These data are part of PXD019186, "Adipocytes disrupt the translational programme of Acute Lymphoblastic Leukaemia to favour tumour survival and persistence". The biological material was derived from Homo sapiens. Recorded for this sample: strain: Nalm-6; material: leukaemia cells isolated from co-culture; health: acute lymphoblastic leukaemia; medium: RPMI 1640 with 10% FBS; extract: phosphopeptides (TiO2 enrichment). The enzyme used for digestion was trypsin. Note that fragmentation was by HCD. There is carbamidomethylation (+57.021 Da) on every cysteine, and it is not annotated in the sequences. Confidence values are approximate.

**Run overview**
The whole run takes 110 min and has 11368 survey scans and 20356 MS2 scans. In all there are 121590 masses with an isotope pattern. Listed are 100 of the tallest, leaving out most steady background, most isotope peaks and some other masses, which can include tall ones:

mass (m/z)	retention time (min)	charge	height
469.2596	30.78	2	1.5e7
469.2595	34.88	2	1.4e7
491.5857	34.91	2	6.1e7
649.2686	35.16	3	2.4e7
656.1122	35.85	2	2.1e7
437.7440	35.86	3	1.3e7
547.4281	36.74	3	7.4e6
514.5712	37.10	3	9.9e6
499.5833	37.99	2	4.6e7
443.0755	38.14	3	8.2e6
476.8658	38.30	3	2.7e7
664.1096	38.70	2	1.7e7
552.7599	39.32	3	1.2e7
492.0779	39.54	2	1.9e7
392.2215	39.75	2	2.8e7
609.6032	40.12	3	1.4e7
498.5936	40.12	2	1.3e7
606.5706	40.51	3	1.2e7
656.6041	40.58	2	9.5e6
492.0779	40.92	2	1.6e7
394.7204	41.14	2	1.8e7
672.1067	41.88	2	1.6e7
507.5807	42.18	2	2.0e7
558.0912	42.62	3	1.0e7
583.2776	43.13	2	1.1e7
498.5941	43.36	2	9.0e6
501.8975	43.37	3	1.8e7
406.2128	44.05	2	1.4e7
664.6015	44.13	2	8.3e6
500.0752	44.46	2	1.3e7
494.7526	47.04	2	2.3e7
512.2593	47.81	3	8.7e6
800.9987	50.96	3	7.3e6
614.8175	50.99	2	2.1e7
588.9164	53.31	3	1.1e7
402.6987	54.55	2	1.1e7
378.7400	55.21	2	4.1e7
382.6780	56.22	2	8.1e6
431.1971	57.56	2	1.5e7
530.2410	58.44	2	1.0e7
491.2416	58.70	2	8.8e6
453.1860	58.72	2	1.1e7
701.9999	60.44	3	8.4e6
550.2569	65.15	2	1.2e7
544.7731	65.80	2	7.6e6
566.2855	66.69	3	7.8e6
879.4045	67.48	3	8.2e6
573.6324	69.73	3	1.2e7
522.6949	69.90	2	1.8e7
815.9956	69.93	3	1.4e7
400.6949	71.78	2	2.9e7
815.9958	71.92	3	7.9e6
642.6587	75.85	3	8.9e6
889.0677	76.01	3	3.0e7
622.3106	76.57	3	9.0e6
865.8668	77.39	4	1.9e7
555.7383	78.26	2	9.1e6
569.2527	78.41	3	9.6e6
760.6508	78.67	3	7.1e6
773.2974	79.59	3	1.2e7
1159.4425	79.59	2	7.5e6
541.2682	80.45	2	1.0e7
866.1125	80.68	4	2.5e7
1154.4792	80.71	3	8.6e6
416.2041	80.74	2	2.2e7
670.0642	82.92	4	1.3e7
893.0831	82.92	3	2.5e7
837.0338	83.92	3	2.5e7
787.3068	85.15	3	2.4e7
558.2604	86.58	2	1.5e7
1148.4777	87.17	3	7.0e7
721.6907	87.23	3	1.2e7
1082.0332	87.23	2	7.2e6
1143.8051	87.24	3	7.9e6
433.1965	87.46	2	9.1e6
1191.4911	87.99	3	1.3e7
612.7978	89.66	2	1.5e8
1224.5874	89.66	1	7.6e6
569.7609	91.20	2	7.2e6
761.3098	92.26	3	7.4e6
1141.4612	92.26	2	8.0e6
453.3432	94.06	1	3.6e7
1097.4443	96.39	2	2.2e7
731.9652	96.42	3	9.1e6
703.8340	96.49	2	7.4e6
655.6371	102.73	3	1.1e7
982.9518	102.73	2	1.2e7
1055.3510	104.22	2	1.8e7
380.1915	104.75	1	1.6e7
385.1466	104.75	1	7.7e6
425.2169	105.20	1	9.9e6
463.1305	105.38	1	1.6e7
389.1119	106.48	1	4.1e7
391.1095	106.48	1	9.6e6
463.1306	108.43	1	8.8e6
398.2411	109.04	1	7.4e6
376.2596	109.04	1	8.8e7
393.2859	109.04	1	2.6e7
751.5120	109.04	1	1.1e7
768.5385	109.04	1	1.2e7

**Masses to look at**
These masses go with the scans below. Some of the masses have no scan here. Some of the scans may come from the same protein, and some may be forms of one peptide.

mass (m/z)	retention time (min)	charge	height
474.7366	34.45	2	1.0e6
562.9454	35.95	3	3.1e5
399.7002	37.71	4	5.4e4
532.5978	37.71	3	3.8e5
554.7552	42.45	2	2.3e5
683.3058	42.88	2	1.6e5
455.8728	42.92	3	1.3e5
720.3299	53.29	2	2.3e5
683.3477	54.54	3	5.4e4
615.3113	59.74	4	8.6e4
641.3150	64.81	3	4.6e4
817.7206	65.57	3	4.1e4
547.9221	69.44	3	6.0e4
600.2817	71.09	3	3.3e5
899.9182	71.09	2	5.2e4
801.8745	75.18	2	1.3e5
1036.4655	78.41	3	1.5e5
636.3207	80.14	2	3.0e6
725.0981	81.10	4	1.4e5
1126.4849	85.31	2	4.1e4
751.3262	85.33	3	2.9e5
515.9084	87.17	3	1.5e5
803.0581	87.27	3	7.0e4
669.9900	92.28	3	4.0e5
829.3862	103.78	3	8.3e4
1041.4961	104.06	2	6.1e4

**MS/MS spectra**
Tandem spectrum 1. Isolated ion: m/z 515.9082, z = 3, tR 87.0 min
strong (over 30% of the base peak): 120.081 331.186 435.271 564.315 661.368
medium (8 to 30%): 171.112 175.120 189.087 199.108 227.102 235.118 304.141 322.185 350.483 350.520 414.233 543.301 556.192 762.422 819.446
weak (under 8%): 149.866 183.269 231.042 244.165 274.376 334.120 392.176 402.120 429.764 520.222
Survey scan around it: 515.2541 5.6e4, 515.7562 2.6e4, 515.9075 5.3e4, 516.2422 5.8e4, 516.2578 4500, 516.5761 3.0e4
Leading candidate: SEPHS(+79.97)PGIPEIFR
P(correct): 0.85
Other possibilities: S(+79.97)EPHSPGIPEIFR, probability 0.15
The peaks do not settle the modification site.
What each peak is for the leading candidate: 175.120 y1+; 322.185 y2+; 435.271 y3+; 564.315 y4+; 661.368 y5+; 331.186 y5++; 520.222 b5-H3PO4+; 189.087 a2+; 171.112 int. GI; 199.108 int. EP-CO; 227.102 int. EP; 235.118 int. PH; 402.120 int. PHS(+79.97); 556.192 int. PHS(+79.97)PG; 120.081 imm(F)

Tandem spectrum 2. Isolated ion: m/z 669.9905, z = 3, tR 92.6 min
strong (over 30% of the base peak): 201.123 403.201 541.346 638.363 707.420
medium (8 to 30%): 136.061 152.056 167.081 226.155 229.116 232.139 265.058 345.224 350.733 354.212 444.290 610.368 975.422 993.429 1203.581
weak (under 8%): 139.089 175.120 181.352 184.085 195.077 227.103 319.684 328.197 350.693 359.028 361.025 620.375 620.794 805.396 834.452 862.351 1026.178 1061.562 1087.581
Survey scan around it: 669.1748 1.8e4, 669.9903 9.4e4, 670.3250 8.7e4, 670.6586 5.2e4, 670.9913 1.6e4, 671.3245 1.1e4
Leading candidate: DLSTS(+79.97)PKPSPIPS(+79.97)PVLGR
P(correct): 0.55
Other possibilities: DLS(+79.97)TSPKPSPIPS(+79.97)PVLGR, probability 0.20; DLST(+79.97)SPKPSPIPS(+79.97)PVLGR, probability 0.15; DLSTSPKPS(+79.97)PIPS(+79.97)PVLGR, probability 0.05
The peaks do not settle the modification site.
What each peak is for the leading candidate: 175.120 y1+; 232.139 y2+; 345.224 y3+; 444.290 y4+; 541.346 y5+; 805.396 y7+; 403.201 y7++; 229.116 b2+; 993.429 b9+; 1203.581 b11+; 328.197 y3-NH3+; 610.368 y6-H3PO4+; 707.420 y7-H3PO4+; 354.212 y7-H3PO4++; 975.422 b9-H2O+; 201.123 a2+; 226.155 int. PK; 265.058 int. S(+79.97)P; 620.375 int. PKPSPI

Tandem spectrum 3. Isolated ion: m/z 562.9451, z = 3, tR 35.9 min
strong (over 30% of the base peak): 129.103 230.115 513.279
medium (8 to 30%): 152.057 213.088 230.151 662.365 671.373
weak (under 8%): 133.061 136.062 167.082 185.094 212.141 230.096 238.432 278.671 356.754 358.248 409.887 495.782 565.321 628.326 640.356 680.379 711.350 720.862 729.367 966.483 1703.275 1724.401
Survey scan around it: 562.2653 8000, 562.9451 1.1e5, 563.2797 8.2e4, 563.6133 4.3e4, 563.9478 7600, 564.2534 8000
Leading candidate: KTKPPRPDS(+79.97)PATTPN
P(correct): 0.85
What each peak is: 133.061 y1+; 230.115 y2+; 230.151 b2+; 358.248 b3+; 628.326 b11++; 729.367 b13++; 213.088 y2-NH3+; 212.141 b2-H2O+; 680.379 b13-H3PO4++; 720.862 b13-NH3++

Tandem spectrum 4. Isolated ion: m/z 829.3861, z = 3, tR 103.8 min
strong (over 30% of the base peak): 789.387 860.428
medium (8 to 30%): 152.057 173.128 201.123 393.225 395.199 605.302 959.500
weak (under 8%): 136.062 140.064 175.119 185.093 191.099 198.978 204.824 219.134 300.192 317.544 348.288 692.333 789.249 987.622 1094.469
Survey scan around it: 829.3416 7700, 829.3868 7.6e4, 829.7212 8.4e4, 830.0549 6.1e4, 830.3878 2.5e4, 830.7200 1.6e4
Leading candidate: SLVQDS(+79.97)LSTNSSDLVAPSPDAFR
P(correct): 0.20
Other possibilities: SLVQDSLSTNSS(+79.97)DLVAPSPDAFR, probability 0.20; SLVQDSLSTNS(+79.97)SDLVAPSPDAFR, probability 0.20; SLVQDSLS(+79.97)TNSSDLVAPSPDAFR, probability 0.20
The peaks do not settle the modification site.
What each peak is for the leading candidate: 175.119 y1+; 393.225 y3+; 605.302 y5+; 692.333 y6+; 789.387 y7+; 395.199 y7++; 860.428 y8+; 959.500 y9+; 201.123 b2+; 300.192 b3+; 173.128 a2+; 185.093 int. PS

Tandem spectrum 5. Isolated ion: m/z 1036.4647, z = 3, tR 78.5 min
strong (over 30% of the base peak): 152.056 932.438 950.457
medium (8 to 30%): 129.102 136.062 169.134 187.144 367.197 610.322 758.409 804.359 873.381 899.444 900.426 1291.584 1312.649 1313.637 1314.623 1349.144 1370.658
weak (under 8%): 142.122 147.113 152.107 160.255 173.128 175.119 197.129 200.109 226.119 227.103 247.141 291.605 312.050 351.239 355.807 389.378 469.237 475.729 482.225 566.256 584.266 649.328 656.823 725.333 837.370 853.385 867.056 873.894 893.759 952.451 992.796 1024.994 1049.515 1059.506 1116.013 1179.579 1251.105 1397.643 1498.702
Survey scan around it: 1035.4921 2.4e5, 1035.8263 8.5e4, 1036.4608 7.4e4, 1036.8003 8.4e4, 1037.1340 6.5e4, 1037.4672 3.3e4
Leading candidate: LT(+79.97)PVSLSNS(+79.97)PIKGADCQEVPQDKDGYK at M+1
P(correct): 0.50
Other possibilities: LTPVS(+79.97)LSNS(+79.97)PIKGADCQEVPQDKDGYK at M+1, probability 0.15; LTPVSLS(+79.97)NS(+79.97)PIKGADCQEVPQDKDGYK at M+1, probability 0.10; LT(+79.97)PVS(+79.97)LSNSPIKGADCQEVPQDKDGYK at M+1, probability 0.05
The peaks do not settle the modification site.
What each peak is for the leading candidate: 147.113 y1+; 367.197 y3+; 482.225 y4+; 610.322 y5+; 725.333 y6+; 950.457 y8+; 475.729 y8++; 1049.515 y9+; 1397.643 b12+; 129.102 y1-H2O+; 932.438 y8-H2O+; 1116.013 y20-H3PO4++; 197.129 b2-H3PO4+; 469.237 int. PQDK; 584.266 int. PQDKD

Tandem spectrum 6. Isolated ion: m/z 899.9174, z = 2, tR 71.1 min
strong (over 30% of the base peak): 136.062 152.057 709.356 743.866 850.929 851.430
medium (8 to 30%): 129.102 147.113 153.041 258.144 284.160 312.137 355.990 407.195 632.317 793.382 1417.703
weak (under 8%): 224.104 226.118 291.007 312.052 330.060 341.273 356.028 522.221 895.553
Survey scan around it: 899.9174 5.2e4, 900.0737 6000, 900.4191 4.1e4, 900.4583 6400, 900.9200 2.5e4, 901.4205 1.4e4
Leading candidate: TLS(+79.97)PGKENVSALDMEK
P(correct): 0.90
What each peak is: 147.113 y1+; 407.195 y3+; 522.221 y4+; 793.382 y7+; 632.317 y11++; 1417.703 y13+; 709.356 y13++; 129.102 y1-H2O+; 258.144 y2-H2O+; 743.866 y14-H3PO4++; 284.160 b3-H3PO4+; 850.929 prec-H3PO4++; 851.430 prec-H3PO4++ iso1

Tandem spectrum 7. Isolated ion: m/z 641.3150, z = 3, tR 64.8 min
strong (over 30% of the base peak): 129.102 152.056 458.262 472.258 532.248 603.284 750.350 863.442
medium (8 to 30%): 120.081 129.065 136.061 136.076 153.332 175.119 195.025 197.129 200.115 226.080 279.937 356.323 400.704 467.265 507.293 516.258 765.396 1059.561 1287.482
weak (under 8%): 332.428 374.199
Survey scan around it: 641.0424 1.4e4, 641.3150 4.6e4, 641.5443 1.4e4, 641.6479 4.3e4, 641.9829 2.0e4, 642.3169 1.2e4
Leading candidate: QIEEM(+15.99)QRQLFMEPAR
P(correct): 0.85
What each peak is: 175.119 y1+; 472.258 y4+; 603.284 y5+; 750.350 y6+; 863.442 y7+; 120.081 imm(F)

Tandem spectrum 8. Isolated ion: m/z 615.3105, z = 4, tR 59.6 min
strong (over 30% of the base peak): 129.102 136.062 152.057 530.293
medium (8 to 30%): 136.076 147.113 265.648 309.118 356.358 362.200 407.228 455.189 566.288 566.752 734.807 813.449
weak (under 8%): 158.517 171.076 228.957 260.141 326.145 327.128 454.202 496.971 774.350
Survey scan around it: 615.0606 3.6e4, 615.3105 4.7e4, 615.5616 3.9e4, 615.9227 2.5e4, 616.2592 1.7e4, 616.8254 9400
Leading candidate: QSQQPMKPIS(+79.97)PVKDPVSPASQK at M+1
P(correct): 0.60
What each peak is: 147.113 y1+; 362.200 y3+; 530.293 y5+; 265.648 y5++; 813.449 y8+; 407.228 y8++; 129.102 y1-H2O+; 326.145 b3-H2O+; 327.128 b3-NH3+; 454.202 b4-H2O+; 455.189 b4-NH3+

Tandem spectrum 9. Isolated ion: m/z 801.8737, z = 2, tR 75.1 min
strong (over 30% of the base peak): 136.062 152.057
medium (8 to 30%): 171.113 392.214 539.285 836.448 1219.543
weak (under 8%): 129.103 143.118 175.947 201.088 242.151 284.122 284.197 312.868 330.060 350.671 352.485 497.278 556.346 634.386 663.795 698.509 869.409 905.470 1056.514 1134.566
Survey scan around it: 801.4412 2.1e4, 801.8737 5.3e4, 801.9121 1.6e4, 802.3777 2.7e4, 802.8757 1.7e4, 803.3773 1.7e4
Leading candidate: VAAETQS(+79.97)PSLFGSTK
P(correct): 0.95
What each peak is: 392.214 y4+; 539.285 y5+; 836.448 y8+; 171.113 b2+; 242.151 b3+; 129.103 y1-H2O+; 905.470 y9-H3PO4+; 1134.566 y11-H3PO4+; 143.118 a2+

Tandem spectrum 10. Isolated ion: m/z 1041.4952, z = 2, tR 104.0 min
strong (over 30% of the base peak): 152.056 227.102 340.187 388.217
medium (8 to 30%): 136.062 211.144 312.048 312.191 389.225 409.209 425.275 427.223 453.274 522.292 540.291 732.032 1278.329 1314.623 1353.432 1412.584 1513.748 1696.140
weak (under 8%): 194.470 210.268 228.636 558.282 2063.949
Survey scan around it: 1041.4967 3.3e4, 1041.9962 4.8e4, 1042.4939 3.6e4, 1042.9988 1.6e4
Leading candidate: IPEISIQDMTAQVTS(+79.97)PSGK
P(correct): 0.80
Other possibilities: IPEISIQDMTAQVT(+79.97)SPSGK, probability 0.05
The peaks do not settle the modification site.
What each peak is for the leading candidate: 388.217 y4+; 211.144 b2+; 340.187 b3+; 453.274 b4+; 558.282 y6-H3PO4+; 1412.584 y13-NH3+; 522.292 b5-H2O+; 312.191 a3+; 425.275 a4+; 227.102 int. PE

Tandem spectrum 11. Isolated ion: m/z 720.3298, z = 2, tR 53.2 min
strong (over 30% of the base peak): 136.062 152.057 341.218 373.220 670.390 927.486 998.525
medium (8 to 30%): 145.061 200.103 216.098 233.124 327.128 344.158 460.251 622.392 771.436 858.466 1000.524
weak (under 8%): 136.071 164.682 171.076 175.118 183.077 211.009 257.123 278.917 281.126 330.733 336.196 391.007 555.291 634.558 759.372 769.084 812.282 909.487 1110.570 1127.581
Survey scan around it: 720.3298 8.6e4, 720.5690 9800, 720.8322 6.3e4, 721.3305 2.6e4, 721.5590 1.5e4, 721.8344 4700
Leading candidate: SGAQAS(+79.97)STPLSPTR
P(correct): 0.98
What each peak is: 175.118 y1+; 373.220 y3+; 460.251 y4+; 670.390 y6+; 771.436 y7+; 858.466 y8+; 145.061 b2+; 216.098 b3+; 344.158 b4+; 927.486 y9-H3PO4+; 998.525 y10-H3PO4+; 327.128 b4-NH3+; 200.103 int. AQ; 257.123 int. GAQ

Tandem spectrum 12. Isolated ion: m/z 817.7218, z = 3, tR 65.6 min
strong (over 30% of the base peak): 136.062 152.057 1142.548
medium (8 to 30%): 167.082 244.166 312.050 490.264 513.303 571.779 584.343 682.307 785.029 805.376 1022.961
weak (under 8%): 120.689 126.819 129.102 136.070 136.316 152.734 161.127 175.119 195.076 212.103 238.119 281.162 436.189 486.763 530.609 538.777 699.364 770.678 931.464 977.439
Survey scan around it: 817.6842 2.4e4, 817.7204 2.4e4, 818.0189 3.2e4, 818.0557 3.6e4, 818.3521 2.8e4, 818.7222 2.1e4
Leading candidate: VSKS(+79.97)PSPASTSTVPNMTDAPTAPK
P(correct): 0.30
Other possibilities: VSKSPS(+79.97)PASTSTVPNMTDAPTAPK, probability 0.30; VS(+79.97)KSPSPASTSTVPNMTDAPTAPK, probability 0.05; VSKSPSPASTS(+79.97)TVPNMTDAPTAPK, probability 0.05
The peaks do not settle the modification site.
What each peak is for the leading candidate: 244.166 y2+; 513.303 y5+; 584.343 y6+; 699.364 y7+; 931.464 y9+; 1142.548 y11+; 571.779 y11++; 129.102 y1-H2O+

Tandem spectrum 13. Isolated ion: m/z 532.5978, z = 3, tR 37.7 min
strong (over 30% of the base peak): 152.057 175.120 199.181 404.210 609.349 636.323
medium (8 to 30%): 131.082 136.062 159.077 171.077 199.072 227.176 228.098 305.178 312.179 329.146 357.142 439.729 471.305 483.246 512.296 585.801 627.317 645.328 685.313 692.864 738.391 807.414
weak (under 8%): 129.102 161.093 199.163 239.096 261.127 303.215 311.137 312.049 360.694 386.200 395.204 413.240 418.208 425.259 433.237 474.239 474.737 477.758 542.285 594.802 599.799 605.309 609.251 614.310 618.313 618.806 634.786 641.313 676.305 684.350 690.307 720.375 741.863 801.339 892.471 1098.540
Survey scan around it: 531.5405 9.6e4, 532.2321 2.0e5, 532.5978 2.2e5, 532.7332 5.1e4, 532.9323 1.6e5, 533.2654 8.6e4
Leading candidate: LITSEEERS(+79.97)PAKR
P(correct): 0.99
What each peak is: 175.120 y1+; 303.215 y2+; 471.305 y4+; 634.786 y10++; 685.313 y11++; 227.176 b2+; 413.240 y7-H3PO4++; 477.758 y8-H3PO4++; 542.285 y9-H3PO4++; 585.801 y10-H3PO4++; 636.323 y11-H3PO4++; 676.305 y11-H2O++; 692.864 y12-H3PO4++; 199.181 a2+

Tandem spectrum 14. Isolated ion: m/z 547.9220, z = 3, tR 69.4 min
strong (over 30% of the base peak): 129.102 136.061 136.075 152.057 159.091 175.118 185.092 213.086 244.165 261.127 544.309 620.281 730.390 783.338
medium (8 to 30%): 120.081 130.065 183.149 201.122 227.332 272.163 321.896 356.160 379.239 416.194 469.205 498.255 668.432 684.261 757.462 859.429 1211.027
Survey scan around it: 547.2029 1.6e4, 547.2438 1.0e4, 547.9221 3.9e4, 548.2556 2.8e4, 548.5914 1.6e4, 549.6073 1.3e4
Leading candidate: KDSS(+79.97)SVVEWTQAPK
P(correct): 0.30
Other possibilities: KDS(+79.97)SSVVEWTQAPK, probability 0.30; KDSSS(+79.97)VVEWTQAPK, probability 0.25
The peaks do not settle the modification site.
What each peak is for the leading candidate: 244.165 y2+; 544.309 y5+; 730.390 y6+; 859.429 y7+; 684.261 b6+; 129.102 y1-H2O+; 416.194 int. WTQ; 159.091 imm(W)

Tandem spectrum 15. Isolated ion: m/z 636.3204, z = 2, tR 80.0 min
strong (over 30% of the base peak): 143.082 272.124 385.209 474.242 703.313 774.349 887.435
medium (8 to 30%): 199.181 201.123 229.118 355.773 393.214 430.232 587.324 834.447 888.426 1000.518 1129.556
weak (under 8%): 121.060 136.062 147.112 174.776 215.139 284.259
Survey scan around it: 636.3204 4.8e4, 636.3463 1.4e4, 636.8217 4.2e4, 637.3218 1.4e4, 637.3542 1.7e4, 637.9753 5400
Leading candidate: AAELFVET(+79.97)IAK
P(correct): 0.25
What each peak is: 147.112 y1+; 887.435 y7+; 1000.518 y8+; 1129.556 y9+; 143.082 b2+; 272.124 b3+; 385.209 b4+; 201.123 y2-NH3+; 587.324 prec-H3PO4++; 229.118 int. VE

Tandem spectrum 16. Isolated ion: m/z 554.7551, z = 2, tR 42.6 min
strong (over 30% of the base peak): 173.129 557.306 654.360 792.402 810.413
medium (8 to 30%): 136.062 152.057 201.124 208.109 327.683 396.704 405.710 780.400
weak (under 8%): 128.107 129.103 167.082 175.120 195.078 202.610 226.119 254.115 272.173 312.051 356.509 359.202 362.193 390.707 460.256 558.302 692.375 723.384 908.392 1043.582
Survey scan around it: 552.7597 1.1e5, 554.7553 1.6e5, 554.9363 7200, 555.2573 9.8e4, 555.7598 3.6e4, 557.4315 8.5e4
Leading candidate: TVSS(+79.97)PPTSPR
P(correct): 0.98
What each peak is: 175.120 y1+; 272.173 y2+; 359.202 y3+; 460.256 y4+; 557.306 y5+; 654.360 y6+; 327.683 y6++; 908.392 y8+; 201.124 b2+; 723.384 y7-H3PO4+; 362.193 y7-H3PO4++; 810.413 y8-H3PO4+; 405.710 y8-H3PO4++; 173.129 a2+

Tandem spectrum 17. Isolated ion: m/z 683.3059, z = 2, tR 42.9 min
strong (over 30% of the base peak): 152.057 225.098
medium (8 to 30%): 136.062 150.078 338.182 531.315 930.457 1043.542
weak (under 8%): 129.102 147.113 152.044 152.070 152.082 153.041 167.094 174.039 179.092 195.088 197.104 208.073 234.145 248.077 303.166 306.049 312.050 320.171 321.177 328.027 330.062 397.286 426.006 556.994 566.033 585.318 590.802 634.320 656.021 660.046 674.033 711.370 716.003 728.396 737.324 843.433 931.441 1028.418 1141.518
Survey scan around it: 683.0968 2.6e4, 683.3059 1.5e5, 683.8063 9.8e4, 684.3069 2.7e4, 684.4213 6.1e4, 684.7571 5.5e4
Leading candidate: SHISDQS(+79.97)PLSSK
P(correct): 0.95
What each peak is: 147.113 y1+; 234.145 y2+; 321.177 y3+; 531.315 y5+; 1141.518 y10+; 225.098 b2+; 338.182 b3+; 129.102 y1-H2O+; 303.166 y3-H2O+; 728.396 y7-H3PO4+; 930.457 y9-H3PO4+; 1043.542 y10-H3PO4+; 590.802 y11-H3PO4++; 320.171 b3-H2O+; 737.324 b7-H3PO4+; 197.104 a2+; 634.320 prec-H3PO4++

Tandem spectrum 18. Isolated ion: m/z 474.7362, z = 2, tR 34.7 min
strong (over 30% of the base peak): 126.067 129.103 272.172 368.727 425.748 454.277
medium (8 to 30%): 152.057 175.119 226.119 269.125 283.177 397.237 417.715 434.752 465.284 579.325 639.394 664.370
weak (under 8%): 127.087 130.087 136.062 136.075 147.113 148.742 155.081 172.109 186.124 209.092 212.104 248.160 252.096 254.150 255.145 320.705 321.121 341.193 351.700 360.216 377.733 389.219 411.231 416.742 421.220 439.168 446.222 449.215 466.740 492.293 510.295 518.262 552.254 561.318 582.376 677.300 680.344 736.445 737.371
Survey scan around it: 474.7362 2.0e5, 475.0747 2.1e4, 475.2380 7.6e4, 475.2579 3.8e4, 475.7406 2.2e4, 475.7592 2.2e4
Leading candidate: GGPGKLS(+79.97)PR
P(correct): 0.99
What each peak is: 175.119 y1+; 272.172 y2+; 439.168 y3+; 552.254 y4+; 680.344 y5+; 737.371 y6+; 417.715 y7++; 446.222 y8++; 212.104 b3+; 269.125 b4+; 677.300 b7+; 255.145 y2-NH3+; 341.193 y3-H3PO4+; 454.277 y4-H3PO4+; 582.376 y5-H3PO4+; 639.394 y6-H3PO4+; 736.445 y7-H3PO4+; 368.727 y7-H3PO4++; 397.237 y8-H3PO4++; 492.293 b6-H2O+; 579.325 b7-H3PO4+; 425.748 prec-H3PO4++; 127.087 int. GP-CO; 155.081 int. GP; 186.124 int. GK; 283.177 int. PGK

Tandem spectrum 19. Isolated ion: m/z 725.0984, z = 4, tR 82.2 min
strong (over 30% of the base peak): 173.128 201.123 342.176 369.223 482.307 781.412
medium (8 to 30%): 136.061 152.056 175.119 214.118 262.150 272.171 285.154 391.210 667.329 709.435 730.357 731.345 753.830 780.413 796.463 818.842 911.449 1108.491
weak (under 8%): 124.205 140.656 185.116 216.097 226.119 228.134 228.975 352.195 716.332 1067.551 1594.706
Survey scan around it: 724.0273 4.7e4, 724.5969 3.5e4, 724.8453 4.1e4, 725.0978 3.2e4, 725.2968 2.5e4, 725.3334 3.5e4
Leading candidate: TVSS(+79.97)PPTS(+79.97)PRPGSAATVSASTSNIIPPR at M+2
P(correct): 0.20
Other possibilities: TVSS(+79.97)PPTSPRPGSAATVS(+79.97)ASTSNIIPPR at M+2, probability 0.10; TVSS(+79.97)PPTSPRPGS(+79.97)AATVSASTSNIIPPR at M+2, probability 0.05; TVSS(+79.97)PPTSPRPGSAATVSAS(+79.97)TSNIIPPR at M+2, probability 0.05
The peaks do not settle the modification site.
What each peak is for the leading candidate: 175.119 y1+; 272.171 y2+; 369.223 y3+; 185.116 y3++; 482.307 y4+; 709.435 y6+; 796.463 y7+; 201.123 b2+; 352.195 y3-NH3+; 818.842 b16-H2O++; 173.128 a2+; 216.097 int. GSA; 228.134 int. NI

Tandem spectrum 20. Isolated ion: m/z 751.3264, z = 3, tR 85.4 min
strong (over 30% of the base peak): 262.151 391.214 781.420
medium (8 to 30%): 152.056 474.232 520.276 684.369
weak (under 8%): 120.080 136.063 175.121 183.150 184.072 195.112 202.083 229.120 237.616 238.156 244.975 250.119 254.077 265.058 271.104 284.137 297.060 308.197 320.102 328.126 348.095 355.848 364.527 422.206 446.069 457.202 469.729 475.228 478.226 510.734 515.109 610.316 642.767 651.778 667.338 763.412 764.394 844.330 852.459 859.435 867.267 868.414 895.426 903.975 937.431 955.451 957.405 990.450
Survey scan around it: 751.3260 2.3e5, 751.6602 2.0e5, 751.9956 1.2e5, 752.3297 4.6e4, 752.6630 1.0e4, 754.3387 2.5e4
Leading candidate: S(+79.97)PT(+79.97)PPSSAGLGSNSAPPIPDSR
P(correct): 0.85
What each peak is: 175.121 y1+; 262.151 y2+; 474.232 y4+; 237.616 y4++; 684.369 y6+; 781.420 y7+; 391.214 y7++; 852.459 y8+; 265.058 b2+; 446.069 b3+; 457.202 y4-NH3+; 667.338 y6-NH3+; 763.412 y7-H2O+; 764.394 y7-NH3+; 895.426 y19-NH3++; 348.095 b3-H3PO4+; 867.267 b8-H2O+; 844.330 b9-H3PO4+; 957.405 b10-H3PO4+; 184.072 int. SN-H2O; 195.112 int. PP; 202.083 int. SN; 308.197 int. PPI; 520.276 int. PPIPD

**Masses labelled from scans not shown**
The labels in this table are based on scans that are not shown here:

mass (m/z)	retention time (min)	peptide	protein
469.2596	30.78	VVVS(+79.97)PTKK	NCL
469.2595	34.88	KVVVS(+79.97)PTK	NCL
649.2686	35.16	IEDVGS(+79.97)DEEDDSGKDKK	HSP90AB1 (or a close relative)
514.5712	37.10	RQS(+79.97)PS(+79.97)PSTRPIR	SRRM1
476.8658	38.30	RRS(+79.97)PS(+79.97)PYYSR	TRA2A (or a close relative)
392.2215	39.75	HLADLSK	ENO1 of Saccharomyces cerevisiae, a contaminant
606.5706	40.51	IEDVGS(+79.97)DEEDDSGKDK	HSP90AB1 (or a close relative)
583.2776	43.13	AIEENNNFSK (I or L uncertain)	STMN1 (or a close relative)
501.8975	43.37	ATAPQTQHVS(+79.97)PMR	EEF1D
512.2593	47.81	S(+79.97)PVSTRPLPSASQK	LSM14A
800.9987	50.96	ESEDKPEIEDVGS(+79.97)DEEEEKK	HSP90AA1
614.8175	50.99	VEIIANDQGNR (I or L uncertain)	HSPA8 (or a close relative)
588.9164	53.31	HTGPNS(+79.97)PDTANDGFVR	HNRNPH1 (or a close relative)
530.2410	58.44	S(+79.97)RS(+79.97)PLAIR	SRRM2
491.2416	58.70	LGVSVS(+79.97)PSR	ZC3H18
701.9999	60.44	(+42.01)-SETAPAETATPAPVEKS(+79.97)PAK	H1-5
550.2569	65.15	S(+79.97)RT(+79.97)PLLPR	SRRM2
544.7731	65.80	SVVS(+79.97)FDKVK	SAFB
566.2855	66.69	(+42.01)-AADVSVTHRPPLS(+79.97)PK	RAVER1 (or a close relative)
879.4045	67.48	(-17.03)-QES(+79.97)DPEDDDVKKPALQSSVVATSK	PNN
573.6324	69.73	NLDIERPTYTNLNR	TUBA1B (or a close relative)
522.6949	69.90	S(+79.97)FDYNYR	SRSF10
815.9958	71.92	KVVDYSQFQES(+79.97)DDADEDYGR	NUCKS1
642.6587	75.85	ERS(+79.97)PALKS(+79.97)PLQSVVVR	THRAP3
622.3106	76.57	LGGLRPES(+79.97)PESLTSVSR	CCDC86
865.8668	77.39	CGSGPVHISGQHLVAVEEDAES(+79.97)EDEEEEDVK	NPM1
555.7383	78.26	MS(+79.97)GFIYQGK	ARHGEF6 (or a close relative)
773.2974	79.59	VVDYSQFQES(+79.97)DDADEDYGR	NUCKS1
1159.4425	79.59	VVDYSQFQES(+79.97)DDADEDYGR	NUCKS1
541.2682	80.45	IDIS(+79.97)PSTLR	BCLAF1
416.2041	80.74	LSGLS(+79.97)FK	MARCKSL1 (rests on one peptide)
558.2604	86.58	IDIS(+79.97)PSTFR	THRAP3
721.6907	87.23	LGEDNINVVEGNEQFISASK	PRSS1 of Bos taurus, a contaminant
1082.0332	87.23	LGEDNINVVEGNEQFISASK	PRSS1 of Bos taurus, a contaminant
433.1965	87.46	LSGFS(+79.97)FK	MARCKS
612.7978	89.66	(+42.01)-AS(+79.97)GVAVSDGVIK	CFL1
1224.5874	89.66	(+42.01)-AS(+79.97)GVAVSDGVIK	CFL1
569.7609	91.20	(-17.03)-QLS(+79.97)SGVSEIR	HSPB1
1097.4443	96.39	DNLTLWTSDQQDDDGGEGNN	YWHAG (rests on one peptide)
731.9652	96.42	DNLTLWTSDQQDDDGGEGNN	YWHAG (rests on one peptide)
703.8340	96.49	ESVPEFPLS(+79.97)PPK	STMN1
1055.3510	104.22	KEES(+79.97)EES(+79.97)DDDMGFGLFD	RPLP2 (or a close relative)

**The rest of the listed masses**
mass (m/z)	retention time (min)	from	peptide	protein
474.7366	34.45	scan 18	GGPGKLS(+79.97)PR	TP53BP1
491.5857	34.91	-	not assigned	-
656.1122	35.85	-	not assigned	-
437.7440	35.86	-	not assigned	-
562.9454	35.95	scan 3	KTKPPRPDS(+79.97)PATTPN	ELF1
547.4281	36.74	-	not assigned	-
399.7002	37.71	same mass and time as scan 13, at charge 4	LITSEEERS(+79.97)PAKR	TP53BP1
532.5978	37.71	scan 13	LITSEEERS(+79.97)PAKR	TP53BP1
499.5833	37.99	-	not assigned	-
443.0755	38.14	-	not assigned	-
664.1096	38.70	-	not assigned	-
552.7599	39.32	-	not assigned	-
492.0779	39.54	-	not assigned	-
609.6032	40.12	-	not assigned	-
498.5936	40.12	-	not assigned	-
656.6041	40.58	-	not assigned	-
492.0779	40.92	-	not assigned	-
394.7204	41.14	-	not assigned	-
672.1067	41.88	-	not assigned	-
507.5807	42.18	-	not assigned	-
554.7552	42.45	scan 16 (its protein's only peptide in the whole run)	TVSS(+79.97)PPTSPR	SRP72 (rests on one peptide)
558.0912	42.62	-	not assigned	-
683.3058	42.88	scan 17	SHISDQS(+79.97)PLSSK	TMPO
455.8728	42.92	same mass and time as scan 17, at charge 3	SHISDQS(+79.97)PLSSK	TMPO
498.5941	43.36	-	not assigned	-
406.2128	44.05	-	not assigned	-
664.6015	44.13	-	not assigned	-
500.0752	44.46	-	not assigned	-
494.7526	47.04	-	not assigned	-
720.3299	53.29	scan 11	SGAQAS(+79.97)STPLSPTR	LMNA
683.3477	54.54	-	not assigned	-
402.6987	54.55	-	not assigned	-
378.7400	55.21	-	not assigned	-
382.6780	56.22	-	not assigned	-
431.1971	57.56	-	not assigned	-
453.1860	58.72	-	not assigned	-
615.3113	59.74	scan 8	QSQQPMKPIS(+79.97)PVKDPVSPASQK at M+1 (uncertain)	TP53BP1, if the peptide is right
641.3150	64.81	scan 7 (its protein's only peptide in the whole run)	QIEEM(+15.99)QRQLFMEPAR	EXT2 (rests on one peptide)
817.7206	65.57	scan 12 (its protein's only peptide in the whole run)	VSKS(+79.97)PSPASTSTVPNMTDAPTAPK (only a guess)	ICE2, if the peptide is right (rests on one peptide)
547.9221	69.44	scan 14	KDSS(+79.97)SVVEWTQAPK (site uncertain)	TBC1D15
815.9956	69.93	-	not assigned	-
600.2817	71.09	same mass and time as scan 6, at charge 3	TLS(+79.97)PGKENVSALDMEK	PNN
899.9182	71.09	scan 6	TLS(+79.97)PGKENVSALDMEK	PNN
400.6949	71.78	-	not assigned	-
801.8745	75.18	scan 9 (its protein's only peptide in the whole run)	VAAETQS(+79.97)PSLFGSTK	NUP50 (rests on one peptide)
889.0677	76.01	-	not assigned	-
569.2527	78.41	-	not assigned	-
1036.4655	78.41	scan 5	LT(+79.97)PVSLSNS(+79.97)PIKGADCQEVPQDKDGYK at M+1 (uncertain)	ATRX, if the peptide is right
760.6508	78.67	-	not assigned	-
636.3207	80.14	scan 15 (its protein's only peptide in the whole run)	AAELFVET(+79.97)IAK (only a guess)	POLE4, if the peptide is right (rests on one peptide)
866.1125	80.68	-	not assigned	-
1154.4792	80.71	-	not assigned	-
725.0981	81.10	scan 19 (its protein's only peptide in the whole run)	TVSS(+79.97)PPTS(+79.97)PRPGSAATVSASTSNIIPPR at M+2 (only a guess)	SRP72, if the peptide is right (rests on one peptide)
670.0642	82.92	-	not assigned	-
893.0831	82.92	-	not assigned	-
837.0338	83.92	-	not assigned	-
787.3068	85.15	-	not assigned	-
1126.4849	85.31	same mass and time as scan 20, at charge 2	S(+79.97)PT(+79.97)PPSSAGLGSNSAPPIPDSR	CHERP
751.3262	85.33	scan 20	S(+79.97)PT(+79.97)PPSSAGLGSNSAPPIPDSR	CHERP
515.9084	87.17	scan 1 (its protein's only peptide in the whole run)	SEPHS(+79.97)PGIPEIFR (site uncertain)	ZNF280C (rests on one peptide)
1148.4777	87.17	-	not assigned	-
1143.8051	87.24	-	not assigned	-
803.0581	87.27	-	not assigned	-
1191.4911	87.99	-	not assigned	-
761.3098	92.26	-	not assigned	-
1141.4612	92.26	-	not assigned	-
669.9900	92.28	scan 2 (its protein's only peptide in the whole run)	DLSTS(+79.97)PKPSPIPS(+79.97)PVLGR (site uncertain)	EHBP1 (rests on one peptide)
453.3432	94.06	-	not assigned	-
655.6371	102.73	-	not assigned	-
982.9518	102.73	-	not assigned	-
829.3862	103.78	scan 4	SLVQDS(+79.97)LSTNSSDLVAPSPDAFR (only a guess)	TP53BP1, if the peptide is right
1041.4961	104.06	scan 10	IPEISIQDMTAQVTS(+79.97)PSGK (site uncertain)	FLNA
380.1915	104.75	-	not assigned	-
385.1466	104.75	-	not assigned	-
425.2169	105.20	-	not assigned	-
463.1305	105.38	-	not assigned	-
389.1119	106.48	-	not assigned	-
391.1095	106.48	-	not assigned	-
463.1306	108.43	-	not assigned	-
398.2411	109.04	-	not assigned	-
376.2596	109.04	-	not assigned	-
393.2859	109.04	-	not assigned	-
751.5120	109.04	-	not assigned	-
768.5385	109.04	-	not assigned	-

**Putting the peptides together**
- Scans 13 and 18: 2 peptides of TP53-binding protein 1 (TP53BP1, Q12888). These scans cover residues 1356-1364 and 1670-1682 of its 1972 residues. Scans 4 and 8 may belong here too.